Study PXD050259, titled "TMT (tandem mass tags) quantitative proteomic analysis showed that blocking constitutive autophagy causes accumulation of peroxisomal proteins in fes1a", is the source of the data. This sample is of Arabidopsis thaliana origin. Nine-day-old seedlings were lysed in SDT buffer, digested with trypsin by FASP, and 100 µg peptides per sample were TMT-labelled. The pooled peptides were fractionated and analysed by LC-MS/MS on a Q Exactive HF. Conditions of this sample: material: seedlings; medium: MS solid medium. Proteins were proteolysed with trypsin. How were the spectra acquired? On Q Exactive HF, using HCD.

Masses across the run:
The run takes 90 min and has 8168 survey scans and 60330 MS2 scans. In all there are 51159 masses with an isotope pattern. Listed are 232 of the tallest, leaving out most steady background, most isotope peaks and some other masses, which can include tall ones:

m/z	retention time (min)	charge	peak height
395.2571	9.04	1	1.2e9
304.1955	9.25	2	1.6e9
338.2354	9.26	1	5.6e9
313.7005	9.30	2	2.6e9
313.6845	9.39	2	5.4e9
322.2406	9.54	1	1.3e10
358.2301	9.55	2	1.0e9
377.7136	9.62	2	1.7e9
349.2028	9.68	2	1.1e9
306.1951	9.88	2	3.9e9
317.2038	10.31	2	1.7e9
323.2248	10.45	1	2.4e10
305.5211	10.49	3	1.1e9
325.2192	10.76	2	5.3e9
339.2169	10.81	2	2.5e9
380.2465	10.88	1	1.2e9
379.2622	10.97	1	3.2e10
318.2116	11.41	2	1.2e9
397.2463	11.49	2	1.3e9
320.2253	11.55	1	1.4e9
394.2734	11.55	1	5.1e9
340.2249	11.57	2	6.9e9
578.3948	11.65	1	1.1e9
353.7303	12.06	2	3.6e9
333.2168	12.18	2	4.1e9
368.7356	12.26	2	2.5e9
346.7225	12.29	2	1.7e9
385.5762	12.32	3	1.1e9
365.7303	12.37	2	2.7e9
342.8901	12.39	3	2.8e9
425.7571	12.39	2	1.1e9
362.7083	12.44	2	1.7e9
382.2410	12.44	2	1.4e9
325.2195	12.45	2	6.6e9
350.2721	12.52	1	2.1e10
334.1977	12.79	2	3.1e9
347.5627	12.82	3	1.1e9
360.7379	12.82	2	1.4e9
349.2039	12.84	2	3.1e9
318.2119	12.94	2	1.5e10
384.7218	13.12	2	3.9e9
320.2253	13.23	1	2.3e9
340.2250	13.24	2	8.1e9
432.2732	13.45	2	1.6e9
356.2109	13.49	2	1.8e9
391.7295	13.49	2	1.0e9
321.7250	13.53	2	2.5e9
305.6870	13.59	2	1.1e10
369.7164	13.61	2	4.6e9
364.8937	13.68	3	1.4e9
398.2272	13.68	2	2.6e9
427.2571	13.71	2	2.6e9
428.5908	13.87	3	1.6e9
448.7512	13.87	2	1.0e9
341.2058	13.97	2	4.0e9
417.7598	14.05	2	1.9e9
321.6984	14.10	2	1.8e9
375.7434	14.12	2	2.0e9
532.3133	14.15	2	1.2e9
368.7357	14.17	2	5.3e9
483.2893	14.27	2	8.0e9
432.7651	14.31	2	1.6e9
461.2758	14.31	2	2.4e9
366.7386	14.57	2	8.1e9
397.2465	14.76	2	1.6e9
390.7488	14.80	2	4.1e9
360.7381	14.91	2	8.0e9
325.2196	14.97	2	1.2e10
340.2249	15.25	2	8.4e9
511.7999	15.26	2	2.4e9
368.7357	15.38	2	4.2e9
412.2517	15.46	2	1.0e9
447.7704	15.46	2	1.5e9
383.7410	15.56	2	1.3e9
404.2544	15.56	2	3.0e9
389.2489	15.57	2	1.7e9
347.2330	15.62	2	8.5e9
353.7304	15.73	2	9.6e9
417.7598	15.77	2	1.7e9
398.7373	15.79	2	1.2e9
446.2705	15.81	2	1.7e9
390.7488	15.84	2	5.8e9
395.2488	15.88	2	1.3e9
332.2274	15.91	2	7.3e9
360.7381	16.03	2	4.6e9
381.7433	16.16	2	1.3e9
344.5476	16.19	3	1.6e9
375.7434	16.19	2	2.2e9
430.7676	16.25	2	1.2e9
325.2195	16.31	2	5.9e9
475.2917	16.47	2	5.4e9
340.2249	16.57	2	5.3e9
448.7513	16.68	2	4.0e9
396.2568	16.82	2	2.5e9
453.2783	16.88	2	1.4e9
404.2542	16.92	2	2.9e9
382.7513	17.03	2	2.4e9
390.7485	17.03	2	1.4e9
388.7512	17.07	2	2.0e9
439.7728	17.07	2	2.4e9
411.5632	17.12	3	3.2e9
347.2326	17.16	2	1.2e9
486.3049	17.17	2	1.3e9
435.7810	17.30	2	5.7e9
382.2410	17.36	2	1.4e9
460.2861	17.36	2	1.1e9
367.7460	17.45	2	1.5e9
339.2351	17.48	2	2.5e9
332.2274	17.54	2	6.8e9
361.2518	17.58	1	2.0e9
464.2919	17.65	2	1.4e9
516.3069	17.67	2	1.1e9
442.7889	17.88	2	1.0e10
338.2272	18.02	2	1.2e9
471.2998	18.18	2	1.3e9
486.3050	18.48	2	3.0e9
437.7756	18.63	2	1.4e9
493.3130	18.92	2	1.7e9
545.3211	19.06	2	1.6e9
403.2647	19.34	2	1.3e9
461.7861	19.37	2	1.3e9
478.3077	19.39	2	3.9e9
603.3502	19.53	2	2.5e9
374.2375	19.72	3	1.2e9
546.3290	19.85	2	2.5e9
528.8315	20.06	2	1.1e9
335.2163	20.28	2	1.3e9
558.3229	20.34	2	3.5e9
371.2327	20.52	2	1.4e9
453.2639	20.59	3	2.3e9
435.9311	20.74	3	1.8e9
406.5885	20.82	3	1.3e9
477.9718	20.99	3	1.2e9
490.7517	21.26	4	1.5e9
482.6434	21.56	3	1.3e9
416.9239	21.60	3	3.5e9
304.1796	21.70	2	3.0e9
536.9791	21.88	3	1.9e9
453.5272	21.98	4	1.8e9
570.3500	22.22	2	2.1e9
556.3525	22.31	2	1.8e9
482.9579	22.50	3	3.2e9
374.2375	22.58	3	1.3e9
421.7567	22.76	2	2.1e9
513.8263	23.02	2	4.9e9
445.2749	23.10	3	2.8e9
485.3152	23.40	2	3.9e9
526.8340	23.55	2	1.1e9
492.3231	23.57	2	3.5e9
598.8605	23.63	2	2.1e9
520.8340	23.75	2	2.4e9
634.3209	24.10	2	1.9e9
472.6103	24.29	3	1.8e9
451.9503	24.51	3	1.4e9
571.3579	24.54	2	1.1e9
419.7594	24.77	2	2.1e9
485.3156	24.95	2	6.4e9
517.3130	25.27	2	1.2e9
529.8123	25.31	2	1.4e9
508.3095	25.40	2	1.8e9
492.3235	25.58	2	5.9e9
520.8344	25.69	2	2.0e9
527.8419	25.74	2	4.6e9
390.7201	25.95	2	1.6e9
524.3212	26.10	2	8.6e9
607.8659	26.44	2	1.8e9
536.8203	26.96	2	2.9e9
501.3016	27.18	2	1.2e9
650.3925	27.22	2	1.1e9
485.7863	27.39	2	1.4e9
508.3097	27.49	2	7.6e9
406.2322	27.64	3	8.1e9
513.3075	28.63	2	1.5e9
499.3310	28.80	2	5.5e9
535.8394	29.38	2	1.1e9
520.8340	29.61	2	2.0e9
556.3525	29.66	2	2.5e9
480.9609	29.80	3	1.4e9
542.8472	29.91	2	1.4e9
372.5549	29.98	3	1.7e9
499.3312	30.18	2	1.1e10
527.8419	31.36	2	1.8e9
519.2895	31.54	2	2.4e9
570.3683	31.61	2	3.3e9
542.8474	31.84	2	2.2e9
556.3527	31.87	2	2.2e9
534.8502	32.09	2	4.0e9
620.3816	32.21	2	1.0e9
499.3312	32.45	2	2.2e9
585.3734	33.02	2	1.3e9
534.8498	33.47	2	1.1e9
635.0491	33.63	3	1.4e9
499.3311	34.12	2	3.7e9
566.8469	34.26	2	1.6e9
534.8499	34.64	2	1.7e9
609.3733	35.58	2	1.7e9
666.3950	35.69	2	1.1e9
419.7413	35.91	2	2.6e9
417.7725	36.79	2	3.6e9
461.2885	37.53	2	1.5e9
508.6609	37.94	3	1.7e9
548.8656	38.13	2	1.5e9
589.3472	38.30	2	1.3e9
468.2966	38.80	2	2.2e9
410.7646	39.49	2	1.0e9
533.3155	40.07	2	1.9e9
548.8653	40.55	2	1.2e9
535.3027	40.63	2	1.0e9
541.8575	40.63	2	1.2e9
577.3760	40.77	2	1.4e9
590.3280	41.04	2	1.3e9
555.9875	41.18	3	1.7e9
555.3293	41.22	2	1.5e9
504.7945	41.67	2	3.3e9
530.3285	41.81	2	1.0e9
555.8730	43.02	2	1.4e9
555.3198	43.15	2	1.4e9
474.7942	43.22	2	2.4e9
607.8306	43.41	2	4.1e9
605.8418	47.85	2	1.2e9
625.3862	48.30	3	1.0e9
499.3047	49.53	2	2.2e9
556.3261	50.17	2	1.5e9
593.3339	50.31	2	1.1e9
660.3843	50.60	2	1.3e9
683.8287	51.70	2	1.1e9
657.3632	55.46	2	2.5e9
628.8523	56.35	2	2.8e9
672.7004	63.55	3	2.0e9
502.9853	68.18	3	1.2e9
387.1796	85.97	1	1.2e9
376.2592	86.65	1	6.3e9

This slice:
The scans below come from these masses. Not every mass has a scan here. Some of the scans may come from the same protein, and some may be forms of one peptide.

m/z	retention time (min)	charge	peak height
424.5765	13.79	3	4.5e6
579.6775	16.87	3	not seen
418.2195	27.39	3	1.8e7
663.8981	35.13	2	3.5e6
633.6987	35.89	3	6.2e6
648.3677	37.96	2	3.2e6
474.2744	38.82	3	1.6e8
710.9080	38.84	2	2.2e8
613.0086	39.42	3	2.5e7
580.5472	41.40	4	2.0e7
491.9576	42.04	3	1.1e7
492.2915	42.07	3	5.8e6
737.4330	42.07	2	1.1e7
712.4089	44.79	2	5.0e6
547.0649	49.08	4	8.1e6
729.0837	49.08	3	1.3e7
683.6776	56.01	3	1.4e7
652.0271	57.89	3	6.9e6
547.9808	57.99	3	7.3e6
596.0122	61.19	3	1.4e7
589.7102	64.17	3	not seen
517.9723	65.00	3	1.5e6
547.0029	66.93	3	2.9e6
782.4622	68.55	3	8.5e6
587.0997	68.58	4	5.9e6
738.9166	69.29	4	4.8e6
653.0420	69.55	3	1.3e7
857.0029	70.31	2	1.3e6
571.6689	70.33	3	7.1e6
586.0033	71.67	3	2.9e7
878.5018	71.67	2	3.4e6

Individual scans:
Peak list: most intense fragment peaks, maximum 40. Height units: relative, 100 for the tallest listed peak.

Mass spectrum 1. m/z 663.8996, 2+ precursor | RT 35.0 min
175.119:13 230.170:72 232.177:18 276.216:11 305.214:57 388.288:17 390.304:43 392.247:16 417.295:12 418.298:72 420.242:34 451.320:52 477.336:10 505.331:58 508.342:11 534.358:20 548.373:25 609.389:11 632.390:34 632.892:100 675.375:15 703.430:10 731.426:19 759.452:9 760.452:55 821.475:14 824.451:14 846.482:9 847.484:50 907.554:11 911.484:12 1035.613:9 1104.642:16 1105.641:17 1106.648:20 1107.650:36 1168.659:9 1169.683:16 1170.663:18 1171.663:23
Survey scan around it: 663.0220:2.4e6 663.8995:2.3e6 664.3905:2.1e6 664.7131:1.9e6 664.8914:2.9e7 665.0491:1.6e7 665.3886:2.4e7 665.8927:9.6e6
Peak annotations:
ion	m/z
y(1)	451.320
y(2)	508.342
y(5)	821.475
b(1)	392.247
b(2)	505.331
b(4)	731.426
a(2)	477.336
a(4)	703.430
cleaved tag	305.214
Sequences that fit:
1. [TMTpro]-SLPESGK[TMTpro] picked at isotope +1 (0.80)

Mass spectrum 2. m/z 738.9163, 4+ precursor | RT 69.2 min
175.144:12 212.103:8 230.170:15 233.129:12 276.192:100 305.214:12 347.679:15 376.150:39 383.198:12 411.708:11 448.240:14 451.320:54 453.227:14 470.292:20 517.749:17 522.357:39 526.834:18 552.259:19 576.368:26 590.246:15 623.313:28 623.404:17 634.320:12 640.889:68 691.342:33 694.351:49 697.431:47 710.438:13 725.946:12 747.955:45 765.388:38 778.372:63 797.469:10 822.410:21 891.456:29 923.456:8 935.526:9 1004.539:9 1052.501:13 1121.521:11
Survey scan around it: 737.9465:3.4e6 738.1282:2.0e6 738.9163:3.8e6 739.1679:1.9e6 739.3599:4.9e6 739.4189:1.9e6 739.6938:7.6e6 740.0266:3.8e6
Peak annotations:
ion	m/z
y(1)	451.320
y(2)	522.357
y(3)	623.404
y(4)	710.438
y(5)	797.469
b(3)²⁺	470.292
b(4)²⁺	526.834
b(5)²⁺	576.368
b(6)²⁺	640.889
b(7)²⁺	697.431
b(8)²⁺	747.955
b(11)²⁺	935.526
PYD internal	376.150
PYDVD internal	590.246
cleaved tag	305.214
Sequences that fit:
1. [TMTpro]-K[TMTpro]SDLVELTPYDVDASSTAK[TMTpro] picked at isotope +1 (0.99)
Source protein: Eukaryotic aspartyl protease family protein (At3g02740, Q9M8R6)

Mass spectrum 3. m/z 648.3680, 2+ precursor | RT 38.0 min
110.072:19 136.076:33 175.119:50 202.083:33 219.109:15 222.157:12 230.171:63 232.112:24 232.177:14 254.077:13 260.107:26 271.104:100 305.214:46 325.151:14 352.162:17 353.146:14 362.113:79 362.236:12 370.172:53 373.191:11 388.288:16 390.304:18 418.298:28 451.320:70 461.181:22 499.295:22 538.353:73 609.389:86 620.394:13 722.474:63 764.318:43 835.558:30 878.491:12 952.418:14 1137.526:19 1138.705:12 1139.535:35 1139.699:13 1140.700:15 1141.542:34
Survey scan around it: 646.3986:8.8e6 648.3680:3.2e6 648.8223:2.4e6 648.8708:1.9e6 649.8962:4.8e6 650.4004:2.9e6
Peak annotations:
ion	m/z
y(1)	451.320
y(2)	538.353
y(3)	609.389
y(4)	722.474
y(5)	835.558
b(2)	202.083
b(3)	362.113
b(4)	461.181
C[Carbamidomethyl]VI internal	373.191
cleaved tag	305.214
Sequences that fit:
1. SNC[Carbamidomethyl]VIIASK[TMTpro] (0.99)
Source protein: Photosynthetic NDH subunit of subcomplex B 1, chloroplastic (PNSB1, Q9S9N6)

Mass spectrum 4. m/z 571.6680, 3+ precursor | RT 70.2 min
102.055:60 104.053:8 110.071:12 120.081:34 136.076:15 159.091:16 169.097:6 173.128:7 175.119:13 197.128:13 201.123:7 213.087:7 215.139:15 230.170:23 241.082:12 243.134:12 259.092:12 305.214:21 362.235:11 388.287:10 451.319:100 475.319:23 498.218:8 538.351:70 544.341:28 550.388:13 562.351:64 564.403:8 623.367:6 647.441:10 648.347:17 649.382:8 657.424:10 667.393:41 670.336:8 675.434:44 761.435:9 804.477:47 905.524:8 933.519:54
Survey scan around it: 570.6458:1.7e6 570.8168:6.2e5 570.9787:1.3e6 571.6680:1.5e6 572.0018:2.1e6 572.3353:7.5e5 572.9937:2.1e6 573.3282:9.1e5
Peak annotations:
ion	m/z
y(1)	451.319
y(2)	538.351
y(3)	667.393
b(1)	362.235
b(2)	475.319
b(3)	562.351
b(4)	675.434
b(5)	804.477
b(6)	933.519
y(3)-H2O	649.382
b(3)-H2O	544.341
b(4)-H2O	657.424
a(4)	647.441
a(6)	905.524
LS-CO internal	173.128
LS internal	201.123
LE-CO internal	215.139
EE-H2O internal	241.082
LE internal	243.134
EE internal	259.092
imm. E	102.055
cleaved tag	305.214
Sequences that fit:
1. [TMTpro]-GLSLEEIESK[TMTpro] (0.99)
Source protein: D-xylose-proton symporter-like 3, chloroplastic (At5g59250, Q0WWW9)

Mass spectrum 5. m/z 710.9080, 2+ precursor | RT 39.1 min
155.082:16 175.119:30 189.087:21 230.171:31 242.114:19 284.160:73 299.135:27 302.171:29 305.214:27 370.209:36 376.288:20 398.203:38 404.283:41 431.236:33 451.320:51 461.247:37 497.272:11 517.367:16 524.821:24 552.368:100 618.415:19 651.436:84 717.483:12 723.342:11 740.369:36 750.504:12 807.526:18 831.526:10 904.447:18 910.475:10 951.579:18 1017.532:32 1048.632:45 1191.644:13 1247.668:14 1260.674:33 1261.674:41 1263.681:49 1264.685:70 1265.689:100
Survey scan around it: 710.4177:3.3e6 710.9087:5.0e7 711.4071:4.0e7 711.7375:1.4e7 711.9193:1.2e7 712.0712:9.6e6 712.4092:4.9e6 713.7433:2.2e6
Peak annotations:
ion	m/z
y(1)	175.119
y(4)	461.247
y(8)	904.447
y(9)	1017.532
b(1)	404.283
b(2)	517.367
b(3)	618.415
b(4)	717.483
b(5)	831.526
a(1)	376.288
cleaved tag	305.214
Sequences that fit:
1. [TMTpro]-VITVNEAQSR (0.99)
Source protein: Glycine-rich RNA-binding protein 8 (RBG8, Q03251)

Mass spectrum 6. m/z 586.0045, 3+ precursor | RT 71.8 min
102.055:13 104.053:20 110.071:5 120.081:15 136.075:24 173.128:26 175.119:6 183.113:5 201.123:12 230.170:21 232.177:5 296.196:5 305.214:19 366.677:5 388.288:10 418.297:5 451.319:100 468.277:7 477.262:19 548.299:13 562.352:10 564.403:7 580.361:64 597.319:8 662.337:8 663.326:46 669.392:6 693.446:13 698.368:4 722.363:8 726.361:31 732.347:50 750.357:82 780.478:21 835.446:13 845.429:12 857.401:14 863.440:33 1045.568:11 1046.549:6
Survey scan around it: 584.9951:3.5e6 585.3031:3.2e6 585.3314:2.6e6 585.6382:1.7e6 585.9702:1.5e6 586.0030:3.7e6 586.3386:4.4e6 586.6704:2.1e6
Peak annotations:
ion	m/z
y(1)	451.319
y(2)	580.361
y(3)	693.446
y(4)	780.478
b(2)	477.262
b(3)	548.299
b(4)	663.326
b(5)	750.357
b(6)	863.440
y(2)-H2O	562.352
b(5)-H2O	732.347
b(6)-H2O	845.429
a(5)	722.363
a(6)	835.446
SL-CO internal	173.128
SL-H2O internal	183.113
SL internal	201.123
imm. E	102.055
cleaved tag	305.214
Sequences that fit:
1. [TMTpro]-GDADSLLSLEK[TMTpro] (0.99)
Source protein: Photosynthetic NDH subunit of subcomplex B 1, chloroplastic (PNSB1, Q9S9N6)

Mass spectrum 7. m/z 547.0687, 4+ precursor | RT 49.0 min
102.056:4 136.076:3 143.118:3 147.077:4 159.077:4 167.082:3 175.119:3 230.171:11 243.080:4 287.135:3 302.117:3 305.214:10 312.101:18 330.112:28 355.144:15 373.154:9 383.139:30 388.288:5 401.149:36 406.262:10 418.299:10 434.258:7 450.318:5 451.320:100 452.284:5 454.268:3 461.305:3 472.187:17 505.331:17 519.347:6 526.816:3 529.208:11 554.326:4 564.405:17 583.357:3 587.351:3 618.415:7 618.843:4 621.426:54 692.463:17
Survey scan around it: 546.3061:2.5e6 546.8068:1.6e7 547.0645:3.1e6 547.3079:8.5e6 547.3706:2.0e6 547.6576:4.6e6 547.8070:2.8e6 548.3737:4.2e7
Peak annotations:
ion	m/z
y(1)	175.119
y(5)²⁺	454.268
y(7)²⁺	554.326
y(8)²⁺	618.843
b(1)	406.262
b(2)	505.331
b(3)	618.415
imm. E	102.056
cleaved tag	305.214
Sequences that fit:
1. [TMTpro]-TVLTTEESIGENK[TMTpro]R (0.90)
Source protein: Uncharacterized protein (At5g62140, A0A654GDA3)

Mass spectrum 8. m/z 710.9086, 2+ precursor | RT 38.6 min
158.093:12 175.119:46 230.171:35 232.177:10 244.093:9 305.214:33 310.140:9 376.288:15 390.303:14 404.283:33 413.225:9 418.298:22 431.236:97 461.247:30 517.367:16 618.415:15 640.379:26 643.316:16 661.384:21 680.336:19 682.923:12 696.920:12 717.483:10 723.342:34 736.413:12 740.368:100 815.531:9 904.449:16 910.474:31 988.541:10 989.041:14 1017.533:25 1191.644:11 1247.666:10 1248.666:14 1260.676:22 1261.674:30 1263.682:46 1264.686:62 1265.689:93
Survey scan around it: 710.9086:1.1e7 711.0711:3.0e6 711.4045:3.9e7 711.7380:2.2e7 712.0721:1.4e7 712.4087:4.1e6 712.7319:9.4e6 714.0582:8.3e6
The same precursor as scan 5. Shared peaks include scan 5's b(1), b(2), b(3), b(4), y(1), y(4), y(8) and y(9).
Peak annotations:
ion	m/z
y(1)	175.119
y(4)	461.247
y(8)	904.449
y(9)	1017.533
b(1)	404.283
b(2)	517.367
b(3)	618.415
b(4)	717.483
y(1)-NH3	158.093
a(1)	376.288
cleaved tag	305.214
Sequences that fit:
1. [TMTpro]-VITVNEAQSR (0.99)
Source protein: Glycine-rich RNA-binding protein 8 (RBG8, Q03251)

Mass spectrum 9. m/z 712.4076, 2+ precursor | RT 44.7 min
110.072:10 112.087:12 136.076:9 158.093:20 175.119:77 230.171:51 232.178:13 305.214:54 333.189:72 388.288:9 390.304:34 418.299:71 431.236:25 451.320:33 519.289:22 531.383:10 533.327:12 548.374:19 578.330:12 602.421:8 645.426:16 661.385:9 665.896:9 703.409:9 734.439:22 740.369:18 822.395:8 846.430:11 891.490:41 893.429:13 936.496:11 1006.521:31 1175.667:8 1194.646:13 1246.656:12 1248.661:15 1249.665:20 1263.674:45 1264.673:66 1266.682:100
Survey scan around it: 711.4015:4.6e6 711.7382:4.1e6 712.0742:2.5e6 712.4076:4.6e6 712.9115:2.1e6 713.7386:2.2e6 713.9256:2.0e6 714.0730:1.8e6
Peak annotations:
ion	m/z
y(1)	175.119
y(5)	519.289
y(8)	822.395
y(9)	893.429
y(10)	1006.521
b(1)	418.299
b(2)	531.383
b(3)	602.421
y(1)-NH3	158.093
a(1)	390.304
precursor-H2O²⁺	703.409
imm. R-NH3	112.087
cleaved tag	305.214
Sequences that fit:
1. [TMTpro]-IIASSEASVSR (0.99)
Source protein: SLL1 protein (AXX17_At1g66160, A0A178WMI2)

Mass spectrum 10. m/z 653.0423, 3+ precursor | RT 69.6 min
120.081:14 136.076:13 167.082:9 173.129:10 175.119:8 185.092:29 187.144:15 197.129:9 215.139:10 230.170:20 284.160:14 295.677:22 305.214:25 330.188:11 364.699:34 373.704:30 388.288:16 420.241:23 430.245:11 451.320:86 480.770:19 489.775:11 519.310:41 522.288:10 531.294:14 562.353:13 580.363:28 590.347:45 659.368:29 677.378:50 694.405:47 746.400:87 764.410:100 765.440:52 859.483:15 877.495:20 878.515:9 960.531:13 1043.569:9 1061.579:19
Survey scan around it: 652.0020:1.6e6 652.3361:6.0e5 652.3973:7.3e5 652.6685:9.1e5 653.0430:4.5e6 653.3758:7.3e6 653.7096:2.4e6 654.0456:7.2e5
Peak annotations:
ion	m/z
y(1)	451.320
y(2)	580.363
y(3)	694.405
y(4)	765.440
b(1)	420.241
b(2)	519.310
b(3)	590.347
b(4)	677.378
b(5)	764.410
b(6)	877.495
b(4)-H2O	659.368
b(5)-H2O	746.400
b(6)-H2O	859.483
b(7)-H2O	960.531
b(8)-H2O	1061.579
a(3)	562.353
IT-CO internal	187.144
IT-H2O internal	197.129
IT internal	215.139
cleaved tag	305.214
Sequences that fit:
1. [TMTpro]-DVASSITTIANEK[TMTpro] (0.99)
Source protein: Eukaryotic translation initiation factor 3 subunit J (AT9943_LOCUS4741, A0A7G2E0E5)

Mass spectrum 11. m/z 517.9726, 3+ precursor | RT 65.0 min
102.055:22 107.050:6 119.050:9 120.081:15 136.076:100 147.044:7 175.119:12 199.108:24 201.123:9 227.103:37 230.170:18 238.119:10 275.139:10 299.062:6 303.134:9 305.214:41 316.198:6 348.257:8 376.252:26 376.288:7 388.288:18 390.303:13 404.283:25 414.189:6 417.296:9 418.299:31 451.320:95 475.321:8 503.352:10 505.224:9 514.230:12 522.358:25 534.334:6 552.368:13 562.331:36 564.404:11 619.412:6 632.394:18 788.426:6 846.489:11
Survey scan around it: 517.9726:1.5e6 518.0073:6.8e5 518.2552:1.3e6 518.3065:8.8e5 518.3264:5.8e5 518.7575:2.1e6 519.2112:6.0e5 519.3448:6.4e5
Peak annotations:
ion	m/z
y(1)	451.320
y(2)	564.404
b(1)	376.252
b(2)	562.331
b(4)	788.426
a(1)	348.257
a(2)	534.334
imm. E	102.055
cleaved tag	305.214
Sequences that fit:
1. [TMTpro]-AWPEAELK[TMTpro] (0.99)
Source protein: Proline iminopeptidase (PIP, P93732)

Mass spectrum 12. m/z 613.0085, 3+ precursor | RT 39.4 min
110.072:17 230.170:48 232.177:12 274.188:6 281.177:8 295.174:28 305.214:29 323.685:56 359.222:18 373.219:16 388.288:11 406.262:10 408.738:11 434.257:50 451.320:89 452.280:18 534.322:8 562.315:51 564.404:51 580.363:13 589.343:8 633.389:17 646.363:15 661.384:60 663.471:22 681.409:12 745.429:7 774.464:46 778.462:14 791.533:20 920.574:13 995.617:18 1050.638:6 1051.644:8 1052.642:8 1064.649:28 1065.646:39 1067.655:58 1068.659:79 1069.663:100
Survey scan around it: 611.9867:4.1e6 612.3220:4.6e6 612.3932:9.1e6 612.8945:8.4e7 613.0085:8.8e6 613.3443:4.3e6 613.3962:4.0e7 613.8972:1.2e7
Peak annotations:
ion	m/z
y(1)	451.320
y(2)	580.363
y(3)	681.409
y(4)	778.462
b(1)	452.280
b(2)	589.343
b(2)²⁺	295.174
b(3)	646.363
b(3)²⁺	323.685
b(4)	745.429
b(4)²⁺	373.219
b(5)²⁺	408.738
imm. H	110.072
cleaved tag	305.214
Sequences that fit:
1. [TMTpro]-FHGVAENPTEK[TMTpro] (0.99)
Source protein: Pyrrolidone-carboxylate peptidase (AN1_LOCUS4820, A0A654EUU9)

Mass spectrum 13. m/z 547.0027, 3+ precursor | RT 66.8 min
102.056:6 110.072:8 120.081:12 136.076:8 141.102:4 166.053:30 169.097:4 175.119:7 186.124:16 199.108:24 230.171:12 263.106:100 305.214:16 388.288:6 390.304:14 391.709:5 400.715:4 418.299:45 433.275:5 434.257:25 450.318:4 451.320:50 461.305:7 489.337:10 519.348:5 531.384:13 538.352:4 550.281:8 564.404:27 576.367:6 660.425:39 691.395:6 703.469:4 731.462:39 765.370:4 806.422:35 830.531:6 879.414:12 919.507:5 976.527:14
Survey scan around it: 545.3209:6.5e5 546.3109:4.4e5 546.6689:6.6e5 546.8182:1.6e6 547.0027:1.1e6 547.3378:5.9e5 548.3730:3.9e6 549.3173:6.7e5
Peak annotations:
ion	m/z
y(1)	451.320
y(2)	564.404
b(1)	418.299
b(2)	489.337
b(3)	576.367
b(4)	691.395
b(5)	806.422
b(6)	919.507
b(7)	976.527
y(4)-NH3	703.469
a(1)	390.304
cleaved tag	305.214
Sequences that fit:
1. [TMTpro]-IASDDLGVIK[TMTpro] (0.99)
Source protein: Peptidyl-prolyl cis-trans isomerase PASTICCINO1 (PAS1, Q7DMA9)

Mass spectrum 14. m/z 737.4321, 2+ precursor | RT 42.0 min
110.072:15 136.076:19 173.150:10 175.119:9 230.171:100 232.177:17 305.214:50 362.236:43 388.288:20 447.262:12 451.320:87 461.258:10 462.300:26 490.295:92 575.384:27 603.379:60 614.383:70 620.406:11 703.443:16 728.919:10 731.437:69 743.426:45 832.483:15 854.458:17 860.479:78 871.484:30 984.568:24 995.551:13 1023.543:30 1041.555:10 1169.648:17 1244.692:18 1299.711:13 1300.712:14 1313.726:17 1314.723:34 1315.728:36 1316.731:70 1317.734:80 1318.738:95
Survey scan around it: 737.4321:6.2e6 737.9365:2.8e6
Peak annotations:
ion	m/z
y(1)	451.320
y(2)	614.383
y(3)	743.426
y(4)	871.484
y(5)	984.568
b(1)	362.236
b(2)	490.295
b(3)	603.379
b(4)	731.437
b(5)	860.479
b(6)	1023.543
y(4)-NH3	854.458
a(2)	462.300
a(3)	575.384
a(4)	703.443
a(5)	832.483
a(6)	995.551
precursor-NH3²⁺	728.919
imm. Y	136.076
cleaved tag	305.214
Sequences that fit:
1. [TMTpro]-GQLQEYK[TMTpro] (0.99)
Source protein: D-xylose-proton symporter-like 3, chloroplastic (At5g59250, Q0WWW9)

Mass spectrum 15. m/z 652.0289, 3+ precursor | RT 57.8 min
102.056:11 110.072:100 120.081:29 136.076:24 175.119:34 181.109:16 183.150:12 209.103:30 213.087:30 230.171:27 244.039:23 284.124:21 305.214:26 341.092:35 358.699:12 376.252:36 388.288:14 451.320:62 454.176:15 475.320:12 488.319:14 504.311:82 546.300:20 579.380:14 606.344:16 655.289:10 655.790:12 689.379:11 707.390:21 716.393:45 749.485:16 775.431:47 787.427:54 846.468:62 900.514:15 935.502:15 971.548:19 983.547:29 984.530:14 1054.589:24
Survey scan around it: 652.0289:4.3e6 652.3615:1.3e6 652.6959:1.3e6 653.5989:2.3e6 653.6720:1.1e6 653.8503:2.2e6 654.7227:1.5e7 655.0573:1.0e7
Peak annotations:
ion	m/z
y(1)	175.119
y(4)	488.319
y(7)	775.431
y(8)	846.468
b(1)	376.252
b(2)	504.311
b(4)	716.393
b(5)	787.427
b(6)	900.514
b(7)	971.548
b(8)-NH3²⁺	546.300
AH-CO internal	181.109
AH internal	209.103
PD internal	213.087
PDA internal	284.124
imm. E	102.056
imm. H	110.072
cleaved tag	305.214
Sequences that fit:
1. [TMTpro]-AQPDAIAHASAEIISR (0.99)
Source protein: Uncharacterized protein At3g49140 (At3g49140, Q0WMN5)

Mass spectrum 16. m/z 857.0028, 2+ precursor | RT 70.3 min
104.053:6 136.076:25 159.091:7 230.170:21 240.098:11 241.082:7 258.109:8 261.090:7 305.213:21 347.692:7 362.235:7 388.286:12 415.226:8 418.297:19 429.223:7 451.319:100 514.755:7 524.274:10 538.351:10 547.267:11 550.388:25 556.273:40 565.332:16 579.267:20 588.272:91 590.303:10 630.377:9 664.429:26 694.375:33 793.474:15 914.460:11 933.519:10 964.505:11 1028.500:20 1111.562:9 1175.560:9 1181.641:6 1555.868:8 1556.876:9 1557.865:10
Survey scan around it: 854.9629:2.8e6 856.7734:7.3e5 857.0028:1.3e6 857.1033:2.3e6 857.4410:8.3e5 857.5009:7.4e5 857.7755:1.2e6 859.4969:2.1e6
The same neutral mass as scan 4, at another charge and at about the same time. The peaks in common include that scan's b(1), b(6), y(1) and y(2).
Peak annotations:
ion	m/z
y(1)	451.319
y(2)	538.351
b(1)	362.235
b(6)	933.519
cleaved tag	305.213
Sequences that fit:
1. [TMTpro]-GLSLEEIESK[TMTpro] (0.90)
Source protein: D-xylose-proton symporter-like 3, chloroplastic (At5g59250, Q0WWW9)
Likely also present: [TMTpro]-LM[Oxidation]EYGNM[Oxidation]LVMEQENVK[TMTpro] (3+), giving y(2) 550.388, b(2) 565.332, y(3) 664.429, b(3) 694.375, y(4) 793.474, b(5) 914.460, b(6) 1028.500

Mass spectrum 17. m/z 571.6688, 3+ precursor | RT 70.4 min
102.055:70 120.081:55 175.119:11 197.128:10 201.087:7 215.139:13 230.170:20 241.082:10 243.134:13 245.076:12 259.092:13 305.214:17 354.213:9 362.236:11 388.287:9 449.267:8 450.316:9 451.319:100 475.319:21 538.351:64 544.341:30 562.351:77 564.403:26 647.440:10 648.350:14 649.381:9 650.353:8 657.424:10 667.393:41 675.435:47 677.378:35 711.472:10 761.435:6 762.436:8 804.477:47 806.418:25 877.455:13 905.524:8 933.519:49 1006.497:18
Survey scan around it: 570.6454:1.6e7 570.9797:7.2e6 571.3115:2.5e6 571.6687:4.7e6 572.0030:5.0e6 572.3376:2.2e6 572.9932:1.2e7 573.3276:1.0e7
The same precursor as scan 4 and at about the same time. Recurring here: that scan's b(2), b(3), b(4), b(5), b(6), y(1), y(2) and y(3).
Peak annotations:
ion	m/z
y(1)	451.319
y(2)	538.351
y(3)	667.393
b(1)	362.236
b(2)	475.319
b(3)	562.351
b(4)	675.435
b(5)	804.477
b(6)	933.519
y(3)-H2O	649.381
b(3)-H2O	544.341
b(4)-H2O	657.424
a(4)	647.440
a(6)	905.524
LE-CO internal	215.139
EE-H2O internal	241.082
LE internal	243.134
EE internal	259.092
imm. E	102.055
cleaved tag	305.214
Sequences that fit:
1. [TMTpro]-GLSLEEIESK[TMTpro] (0.99)
Source protein: D-xylose-proton symporter-like 3, chloroplastic (At5g59250, Q0WWW9)

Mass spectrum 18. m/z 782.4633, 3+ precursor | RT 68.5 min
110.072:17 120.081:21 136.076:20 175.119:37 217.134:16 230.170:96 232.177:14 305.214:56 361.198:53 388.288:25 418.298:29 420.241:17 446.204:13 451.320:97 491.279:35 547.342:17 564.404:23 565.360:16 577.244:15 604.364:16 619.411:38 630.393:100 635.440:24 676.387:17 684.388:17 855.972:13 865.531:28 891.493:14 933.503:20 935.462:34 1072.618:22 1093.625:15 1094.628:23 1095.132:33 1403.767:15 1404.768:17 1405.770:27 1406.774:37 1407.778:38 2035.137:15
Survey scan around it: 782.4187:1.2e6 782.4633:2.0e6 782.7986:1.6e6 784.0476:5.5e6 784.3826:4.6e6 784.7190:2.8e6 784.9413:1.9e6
Peak annotations:
ion	m/z
y(1)	451.320
y(2)	564.404
y(3)	635.440
y(5)	865.531
b(1)	418.298
b(2)	547.342
b(3)	676.387
b(6)	935.462
b(7)²⁺	684.388
b(10)²⁺	855.972
b(11)²⁺	891.493
cleaved tag	305.214
Sequences that fit:
1. [TMTpro]-LEESGDK[TMTpro]ITEALK[TMTpro] (0.99)
Source protein: Uncharacterized protein At3g49140 (At3g49140, Q0WMN5)

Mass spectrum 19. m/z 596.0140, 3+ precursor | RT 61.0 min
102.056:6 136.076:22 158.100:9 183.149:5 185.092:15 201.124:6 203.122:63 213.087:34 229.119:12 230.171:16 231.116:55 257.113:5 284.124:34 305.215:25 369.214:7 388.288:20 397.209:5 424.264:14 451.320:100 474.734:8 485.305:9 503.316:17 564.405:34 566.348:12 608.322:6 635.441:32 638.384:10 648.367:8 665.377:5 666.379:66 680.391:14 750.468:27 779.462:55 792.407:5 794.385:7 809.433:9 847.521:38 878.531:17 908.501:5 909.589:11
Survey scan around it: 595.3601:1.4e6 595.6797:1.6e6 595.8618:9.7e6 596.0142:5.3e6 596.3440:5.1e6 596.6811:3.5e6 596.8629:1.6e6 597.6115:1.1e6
Peak annotations:
ion	m/z
y(1)	451.320
y(2)	564.405
b(3)	608.322
b(5)	794.385
imm. E	102.056
cleaved tag	305.215
Sequences that fit:
1. [TMTpro]-SSEADATAALLK[TMTpro] picked at isotope +1 (0.60)
Source protein: Peptidyl-prolyl cis-trans isomerase PASTICCINO1 (PAS1, Q7DMA9), if the peptide is right

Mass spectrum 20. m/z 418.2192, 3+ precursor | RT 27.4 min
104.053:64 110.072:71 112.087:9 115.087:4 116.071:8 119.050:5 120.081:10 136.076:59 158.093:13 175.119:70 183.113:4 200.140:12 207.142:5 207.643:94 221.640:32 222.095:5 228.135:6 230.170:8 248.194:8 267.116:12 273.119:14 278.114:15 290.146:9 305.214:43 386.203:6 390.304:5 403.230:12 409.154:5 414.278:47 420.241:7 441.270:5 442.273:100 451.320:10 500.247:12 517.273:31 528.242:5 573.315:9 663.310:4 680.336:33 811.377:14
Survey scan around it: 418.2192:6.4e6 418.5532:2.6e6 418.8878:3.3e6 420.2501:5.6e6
Peak annotations:
ion	m/z
y(1)	175.119
y(2)	290.146
y(3)	403.230
y(4)	517.273
y(5)	680.336
y(6)	811.377
b(1)	442.273
b(1)²⁺	221.640
b(2)	573.315
y(1)-NH3	158.093
y(2)-NH3	273.119
y(3)-NH3	386.203
y(4)-NH3	500.247
y(5)-NH3	663.310
a(1)	414.278
NL-CO internal	200.140
NL internal	228.135
YN internal	278.114
MYN internal	409.154
imm. M	104.053
imm. H	110.072
imm. R-NH3	112.087
imm. Y	136.076
cleaved tag	305.214
Sequences that fit:
1. [TMTpro]-HMYNLDR (0.99)
Source protein: SLL1 protein (AXX17_At1g66160, A0A178WMI2)

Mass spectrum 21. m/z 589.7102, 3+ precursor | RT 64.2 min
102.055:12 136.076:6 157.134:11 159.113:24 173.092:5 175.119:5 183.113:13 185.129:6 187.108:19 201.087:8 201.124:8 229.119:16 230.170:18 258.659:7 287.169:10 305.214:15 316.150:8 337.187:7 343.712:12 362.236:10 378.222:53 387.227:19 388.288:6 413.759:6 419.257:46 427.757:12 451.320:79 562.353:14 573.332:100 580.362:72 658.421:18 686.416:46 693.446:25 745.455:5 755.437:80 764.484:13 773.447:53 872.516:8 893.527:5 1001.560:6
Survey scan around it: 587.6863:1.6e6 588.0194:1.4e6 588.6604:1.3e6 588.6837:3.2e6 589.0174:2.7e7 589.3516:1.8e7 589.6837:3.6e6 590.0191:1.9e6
Peak annotations: -
Sequences that fit: not identified
Seems to contain ions of: [TMTpro]-GGPGLSVEALEK[TMTpro] (3+), giving b(2) 419.257, y(1) 451.320, b(4) 573.332, y(2) 580.362, b(5) 686.416, y(3) 693.446, y(4) 764.484, b(6) 773.447, b(7) 872.516, y(5) 893.527, b(8) 1001.560

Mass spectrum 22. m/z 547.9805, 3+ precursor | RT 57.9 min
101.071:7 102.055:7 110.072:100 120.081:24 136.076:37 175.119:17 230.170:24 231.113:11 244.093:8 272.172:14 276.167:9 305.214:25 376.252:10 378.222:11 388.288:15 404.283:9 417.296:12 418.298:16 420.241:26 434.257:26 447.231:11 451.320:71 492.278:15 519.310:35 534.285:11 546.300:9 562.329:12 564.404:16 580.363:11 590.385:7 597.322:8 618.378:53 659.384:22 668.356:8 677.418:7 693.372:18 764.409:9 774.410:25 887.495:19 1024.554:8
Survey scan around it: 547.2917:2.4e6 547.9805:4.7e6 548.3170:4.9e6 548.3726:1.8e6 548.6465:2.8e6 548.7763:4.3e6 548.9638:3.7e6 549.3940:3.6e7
Peak annotations:
ion	m/z
y(1)	175.119
y(4)	447.231
y(5)	546.300
y(6)	659.384
y(7)	774.410
y(8)	887.495
y(9)	1024.554
b(1)	420.241
b(2)	519.310
b(3)	618.378
b(4)²⁺	378.222
b(6)²⁺	492.278
a(3)	590.385
imm. H	110.072
cleaved tag	305.214
Sequences that fit:
1. [TMTpro]-DVVHLDLVTGNR (0.99)
Source protein: Eukaryotic aspartyl protease family protein (At3g02740, Q9M8R6)

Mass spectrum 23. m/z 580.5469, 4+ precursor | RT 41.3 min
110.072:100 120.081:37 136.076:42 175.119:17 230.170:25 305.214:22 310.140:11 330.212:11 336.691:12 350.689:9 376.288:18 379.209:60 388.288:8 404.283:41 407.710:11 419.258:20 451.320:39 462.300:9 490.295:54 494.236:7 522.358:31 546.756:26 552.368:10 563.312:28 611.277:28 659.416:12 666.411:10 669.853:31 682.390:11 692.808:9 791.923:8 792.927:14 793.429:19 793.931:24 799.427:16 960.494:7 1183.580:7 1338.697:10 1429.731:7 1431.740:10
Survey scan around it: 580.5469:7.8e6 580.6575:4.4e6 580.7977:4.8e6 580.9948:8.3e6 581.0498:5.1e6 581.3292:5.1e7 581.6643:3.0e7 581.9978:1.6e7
Peak annotations:
ion	m/z
y(1)	451.320
y(2)	522.358
y(3)	659.416
y(3)²⁺	330.212
b(4)	563.312
b(5)²⁺	350.689
b(7)²⁺	407.710
b(9)²⁺	546.756
b(10)²⁺	611.277
b(11)²⁺	692.808
imm. H	110.072
imm. Y	136.076
cleaved tag	305.214
Sequences that fit:
1. [TMTpro]-SGGGHGGYDEYYLHAK[TMTpro] (0.99)
Source protein: SLL1 protein (AXX17_At1g66160, A0A178WMI2)

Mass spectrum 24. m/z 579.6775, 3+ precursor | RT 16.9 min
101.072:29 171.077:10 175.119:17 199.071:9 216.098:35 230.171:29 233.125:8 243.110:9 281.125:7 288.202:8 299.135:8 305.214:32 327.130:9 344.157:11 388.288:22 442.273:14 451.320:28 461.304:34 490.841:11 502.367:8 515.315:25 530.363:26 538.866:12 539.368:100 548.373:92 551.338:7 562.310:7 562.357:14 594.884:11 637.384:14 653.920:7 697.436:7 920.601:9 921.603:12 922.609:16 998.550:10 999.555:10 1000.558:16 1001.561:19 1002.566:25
Peak annotations:
ion	m/z
y(1)	451.320
y(2)	548.373
y(3)²⁺	490.841
y(4)²⁺	539.368
y(6)²⁺	653.920
y(7)²⁺	697.436
b(2)	216.098
b(3)	344.157
y(2)-H2O	530.363
y(5)-NH3²⁺	594.884
b(2)-NH3	199.071
b(3)-NH3	327.130
NQ internal	243.110
imm. Q	101.072
cleaved tag	305.214
Sequences that fit:
1. TNQSTQPK[TMTpro]PK[TMTpro] (0.99)
Source protein: Uncharacterized protein At3g49140 (At3g49140, Q0WMN5)

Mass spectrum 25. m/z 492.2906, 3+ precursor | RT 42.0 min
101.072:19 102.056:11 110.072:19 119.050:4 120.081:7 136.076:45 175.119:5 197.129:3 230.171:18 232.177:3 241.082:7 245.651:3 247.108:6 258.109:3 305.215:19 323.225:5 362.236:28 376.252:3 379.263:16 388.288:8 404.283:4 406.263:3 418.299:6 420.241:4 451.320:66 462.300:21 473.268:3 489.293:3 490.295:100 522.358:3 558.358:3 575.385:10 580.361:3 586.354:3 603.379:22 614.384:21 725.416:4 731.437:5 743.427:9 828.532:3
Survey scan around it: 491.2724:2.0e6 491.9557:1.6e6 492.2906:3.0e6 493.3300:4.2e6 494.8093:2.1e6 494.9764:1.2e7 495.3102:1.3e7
Peak annotations:
ion	m/z
y(1)	451.320
y(2)	614.384
y(3)	743.427
b(1)	362.236
b(2)	490.295
b(3)	603.379
b(4)	731.437
y(3)-H2O	725.416
b(2)-NH3	473.268
b(3)-NH3	586.354
a(2)	462.300
a(3)	575.385
QE internal	258.109
imm. Q	101.072
imm. E	102.056
imm. Y	136.076
cleaved tag	305.215
Sequences that fit:
1. [TMTpro]-GQLQEYK[TMTpro] picked at isotope +1 (0.99)
Source protein: D-xylose-proton symporter-like 3, chloroplastic (At5g59250, Q0WWW9)

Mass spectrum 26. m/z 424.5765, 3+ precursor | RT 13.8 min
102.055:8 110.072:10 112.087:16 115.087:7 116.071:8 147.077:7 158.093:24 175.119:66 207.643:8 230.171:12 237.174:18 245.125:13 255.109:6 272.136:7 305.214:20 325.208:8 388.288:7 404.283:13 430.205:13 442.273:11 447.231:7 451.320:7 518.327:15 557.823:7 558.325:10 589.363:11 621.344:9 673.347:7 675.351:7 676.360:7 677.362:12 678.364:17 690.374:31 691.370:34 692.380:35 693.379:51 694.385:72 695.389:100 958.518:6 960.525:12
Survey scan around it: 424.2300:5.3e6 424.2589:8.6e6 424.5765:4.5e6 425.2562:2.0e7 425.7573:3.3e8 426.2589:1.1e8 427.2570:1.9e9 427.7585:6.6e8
Peak annotations: -
Sequences that fit: none found

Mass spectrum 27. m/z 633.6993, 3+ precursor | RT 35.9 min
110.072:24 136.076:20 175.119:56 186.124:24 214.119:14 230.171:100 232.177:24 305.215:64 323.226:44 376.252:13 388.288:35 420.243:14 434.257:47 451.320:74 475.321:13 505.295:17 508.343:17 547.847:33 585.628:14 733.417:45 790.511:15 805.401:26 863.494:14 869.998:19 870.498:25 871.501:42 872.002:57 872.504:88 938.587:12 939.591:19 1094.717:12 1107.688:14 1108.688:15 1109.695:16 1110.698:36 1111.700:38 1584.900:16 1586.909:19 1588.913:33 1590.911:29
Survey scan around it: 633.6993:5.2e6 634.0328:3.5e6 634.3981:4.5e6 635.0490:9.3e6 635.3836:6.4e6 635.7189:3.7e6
Peak annotations:
ion	m/z
y(1)	175.119
y(7)²⁺	547.847
y(11)²⁺	733.417
b(1)	434.257
b(2)	505.295
b(5)	805.401
y(4)-NH3	790.511
cleaved tag	305.215
Sequences that fit:
1. [TMTpro]-EAGQDSSISLK[TMTpro]R (0.90)
Source protein: T24P13.14 (Q9LQX6)

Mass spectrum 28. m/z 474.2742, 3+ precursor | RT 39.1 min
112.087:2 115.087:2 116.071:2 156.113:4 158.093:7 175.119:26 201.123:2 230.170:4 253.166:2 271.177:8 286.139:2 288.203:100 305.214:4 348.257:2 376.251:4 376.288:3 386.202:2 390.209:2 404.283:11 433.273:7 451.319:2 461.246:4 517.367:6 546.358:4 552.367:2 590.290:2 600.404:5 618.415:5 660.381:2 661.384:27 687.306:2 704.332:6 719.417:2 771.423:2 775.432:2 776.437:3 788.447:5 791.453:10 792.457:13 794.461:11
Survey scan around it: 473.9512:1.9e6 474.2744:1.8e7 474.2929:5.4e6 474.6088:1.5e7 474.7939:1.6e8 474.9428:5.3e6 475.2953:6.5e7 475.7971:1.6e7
Same neutral mass as scan 5, in a different charge state and at about the same time. The peaks in common include scan 5's b(1), b(2), b(3), y(1) and y(4).
Peak annotations:
ion	m/z
y(1)	175.119
y(3)	390.209
y(4)	461.246
y(5)	590.290
y(6)	704.332
b(1)	404.283
b(2)	517.367
b(3)	618.415
y(1)-NH3	158.093
y(6)-NH3	687.306
b(3)-H2O	600.404
a(1)	376.288
imm. R-NH3	112.087
cleaved tag	305.214
Sequences that fit:
1. [TMTpro]-VITVNEAQSR (0.99)
Source protein: Glycine-rich RNA-binding protein 8 (RBG8, Q03251)

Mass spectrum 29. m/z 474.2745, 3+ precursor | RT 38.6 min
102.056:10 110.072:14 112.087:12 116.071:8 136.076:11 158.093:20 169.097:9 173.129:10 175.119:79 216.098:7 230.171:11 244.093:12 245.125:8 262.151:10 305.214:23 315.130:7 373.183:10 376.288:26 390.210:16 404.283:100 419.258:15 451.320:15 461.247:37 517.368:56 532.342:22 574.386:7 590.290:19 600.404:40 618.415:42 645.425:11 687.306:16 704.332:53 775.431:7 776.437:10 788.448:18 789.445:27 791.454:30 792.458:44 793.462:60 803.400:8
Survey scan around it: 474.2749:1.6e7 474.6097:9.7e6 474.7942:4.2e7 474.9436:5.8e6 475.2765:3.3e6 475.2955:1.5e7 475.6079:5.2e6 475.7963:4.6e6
Same neutral mass as scan 5, in a different charge state and at about the same time. The peaks in common include scan 5's b(1), b(2), b(3), y(1) and y(4).
Peak annotations:
ion	m/z
y(1)	175.119
y(2)	262.151
y(3)	390.210
y(4)	461.247
y(5)	590.290
y(6)	704.332
y(7)	803.400
b(1)	404.283
b(2)	517.368
b(3)	618.415
y(1)-NH3	158.093
y(2)-NH3	245.125
y(3)-NH3	373.183
y(6)-NH3	687.306
b(3)-H2O	600.404
a(1)	376.288
QS internal	216.098
NE internal	244.093
NEA internal	315.130
imm. E	102.056
imm. R-NH3	112.087
cleaved tag	305.214
Sequences that fit:
1. [TMTpro]-VITVNEAQSR (0.99)
Source protein: Glycine-rich RNA-binding protein 8 (RBG8, Q03251)

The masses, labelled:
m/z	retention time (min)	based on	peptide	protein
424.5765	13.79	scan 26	unknown	-
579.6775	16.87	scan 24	TNQSTQPK[TMTpro]PK[TMTpro]	At3g49140
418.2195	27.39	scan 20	[TMTpro]-HMYNLDR	SLL1 protein (A0A178WMI2)
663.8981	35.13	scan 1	[TMTpro]-SLPESGK[TMTpro] picked at isotope +1 (uncertain)	-
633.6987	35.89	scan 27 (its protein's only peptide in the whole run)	[TMTpro]-EAGQDSSISLK[TMTpro]R	T24P13.14 (Q9LQX6) (rests on one peptide)
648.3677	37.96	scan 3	SNC[Carbamidomethyl]VIIASK[TMTpro]	PNSB1
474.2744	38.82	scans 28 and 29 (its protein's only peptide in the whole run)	[TMTpro]-VITVNEAQSR	RBG8 (rests on one peptide)
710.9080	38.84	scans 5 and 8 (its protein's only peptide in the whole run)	[TMTpro]-VITVNEAQSR	RBG8 (rests on one peptide)
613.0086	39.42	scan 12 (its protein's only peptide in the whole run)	[TMTpro]-FHGVAENPTEK[TMTpro]	Pyrrolidone-carboxylate peptidase (A0A654EUU9) (rests on one peptide)
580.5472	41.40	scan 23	[TMTpro]-SGGGHGGYDEYYLHAK[TMTpro]	SLL1 protein (A0A178WMI2)
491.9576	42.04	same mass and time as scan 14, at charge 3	[TMTpro]-GQLQEYK[TMTpro]	At5g59250
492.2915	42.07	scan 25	[TMTpro]-GQLQEYK[TMTpro] picked at isotope +1	At5g59250
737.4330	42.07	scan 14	[TMTpro]-GQLQEYK[TMTpro]	At5g59250
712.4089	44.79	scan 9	[TMTpro]-IIASSEASVSR	SLL1 protein (A0A178WMI2)
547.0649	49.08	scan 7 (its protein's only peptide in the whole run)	[TMTpro]-TVLTTEESIGENK[TMTpro]R	Uncharacterized protein (A0A654GDA3) (rests on one peptide)
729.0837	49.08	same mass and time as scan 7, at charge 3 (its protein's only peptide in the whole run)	[TMTpro]-TVLTTEESIGENK[TMTpro]R	Uncharacterized protein (A0A654GDA3) (rests on one peptide)
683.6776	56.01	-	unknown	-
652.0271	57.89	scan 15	[TMTpro]-AQPDAIAHASAEIISR	At3g49140
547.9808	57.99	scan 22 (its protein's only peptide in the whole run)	[TMTpro]-DVVHLDLVTGNR	Eukaryotic aspartyl protease family protein (Q9M8R6) (rests on one peptide)
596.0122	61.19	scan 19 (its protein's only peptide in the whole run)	[TMTpro]-SSEADATAALLK[TMTpro] picked at isotope +1 (uncertain)	PAS1, if the peptide is right (rests on one peptide)
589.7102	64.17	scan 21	unknown	-
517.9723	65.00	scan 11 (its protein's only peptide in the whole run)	[TMTpro]-AWPEAELK[TMTpro]	PIP (rests on one peptide)
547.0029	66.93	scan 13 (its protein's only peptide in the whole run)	[TMTpro]-IASDDLGVIK[TMTpro]	PAS1 (rests on one peptide)
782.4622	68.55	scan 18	[TMTpro]-LEESGDK[TMTpro]ITEALK[TMTpro]	At3g49140
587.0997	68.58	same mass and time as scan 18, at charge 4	[TMTpro]-LEESGDK[TMTpro]ITEALK[TMTpro]	At3g49140
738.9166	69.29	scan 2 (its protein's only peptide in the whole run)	[TMTpro]-K[TMTpro]SDLVELTPYDVDASSTAK[TMTpro] picked at isotope +1	Eukaryotic aspartyl protease family protein (Q9M8R6) (rests on one peptide)
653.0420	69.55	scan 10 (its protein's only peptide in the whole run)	[TMTpro]-DVASSITTIANEK[TMTpro]	Eukaryotic translation initiation factor 3 subunit J (A0A7G2E0E5) (rests on one peptide)
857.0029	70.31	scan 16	[TMTpro]-GLSLEEIESK[TMTpro]	At5g59250
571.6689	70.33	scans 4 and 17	[TMTpro]-GLSLEEIESK[TMTpro]	At5g59250
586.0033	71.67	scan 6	[TMTpro]-GDADSLLSLEK[TMTpro]	PNSB1
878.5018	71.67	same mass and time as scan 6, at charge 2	[TMTpro]-GDADSLLSLEK[TMTpro]	PNSB1

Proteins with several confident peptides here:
- Scans 2 and 22: 2 peptides of Eukaryotic aspartyl protease family protein (At3g02740, Q9M8R6). These scans cover residues 122-140 and 183-194 of its 488 residues.
- Scans 3 and 6: 2 peptides of Photosynthetic NDH subunit of subcomplex B 1, chloroplastic (PNSB1, Q9S9N6). These scans cover residues 323-333 and 427-435 of its 461 residues.
- Scans 4, 14, 16, 17 and 25: 2 peptides of D-xylose-proton symporter-like 3, chloroplastic (At5g59250, Q0WWW9). These scans cover residues 298-304 and 546-555 of its 558 residues.
- Scans 9, 20 and 23: 3 peptides of SLL1 protein (AXX17_At1g66160, A0A178WMI2). These scans cover residues 13-23 and 38-60 of its 97 residues.
- Scans 15, 18 and 24: 3 peptides of Uncharacterized protein At3g49140 (At3g49140, Q0WMN5). These scans cover residues 399-427 and 490-499 of its 499 residues.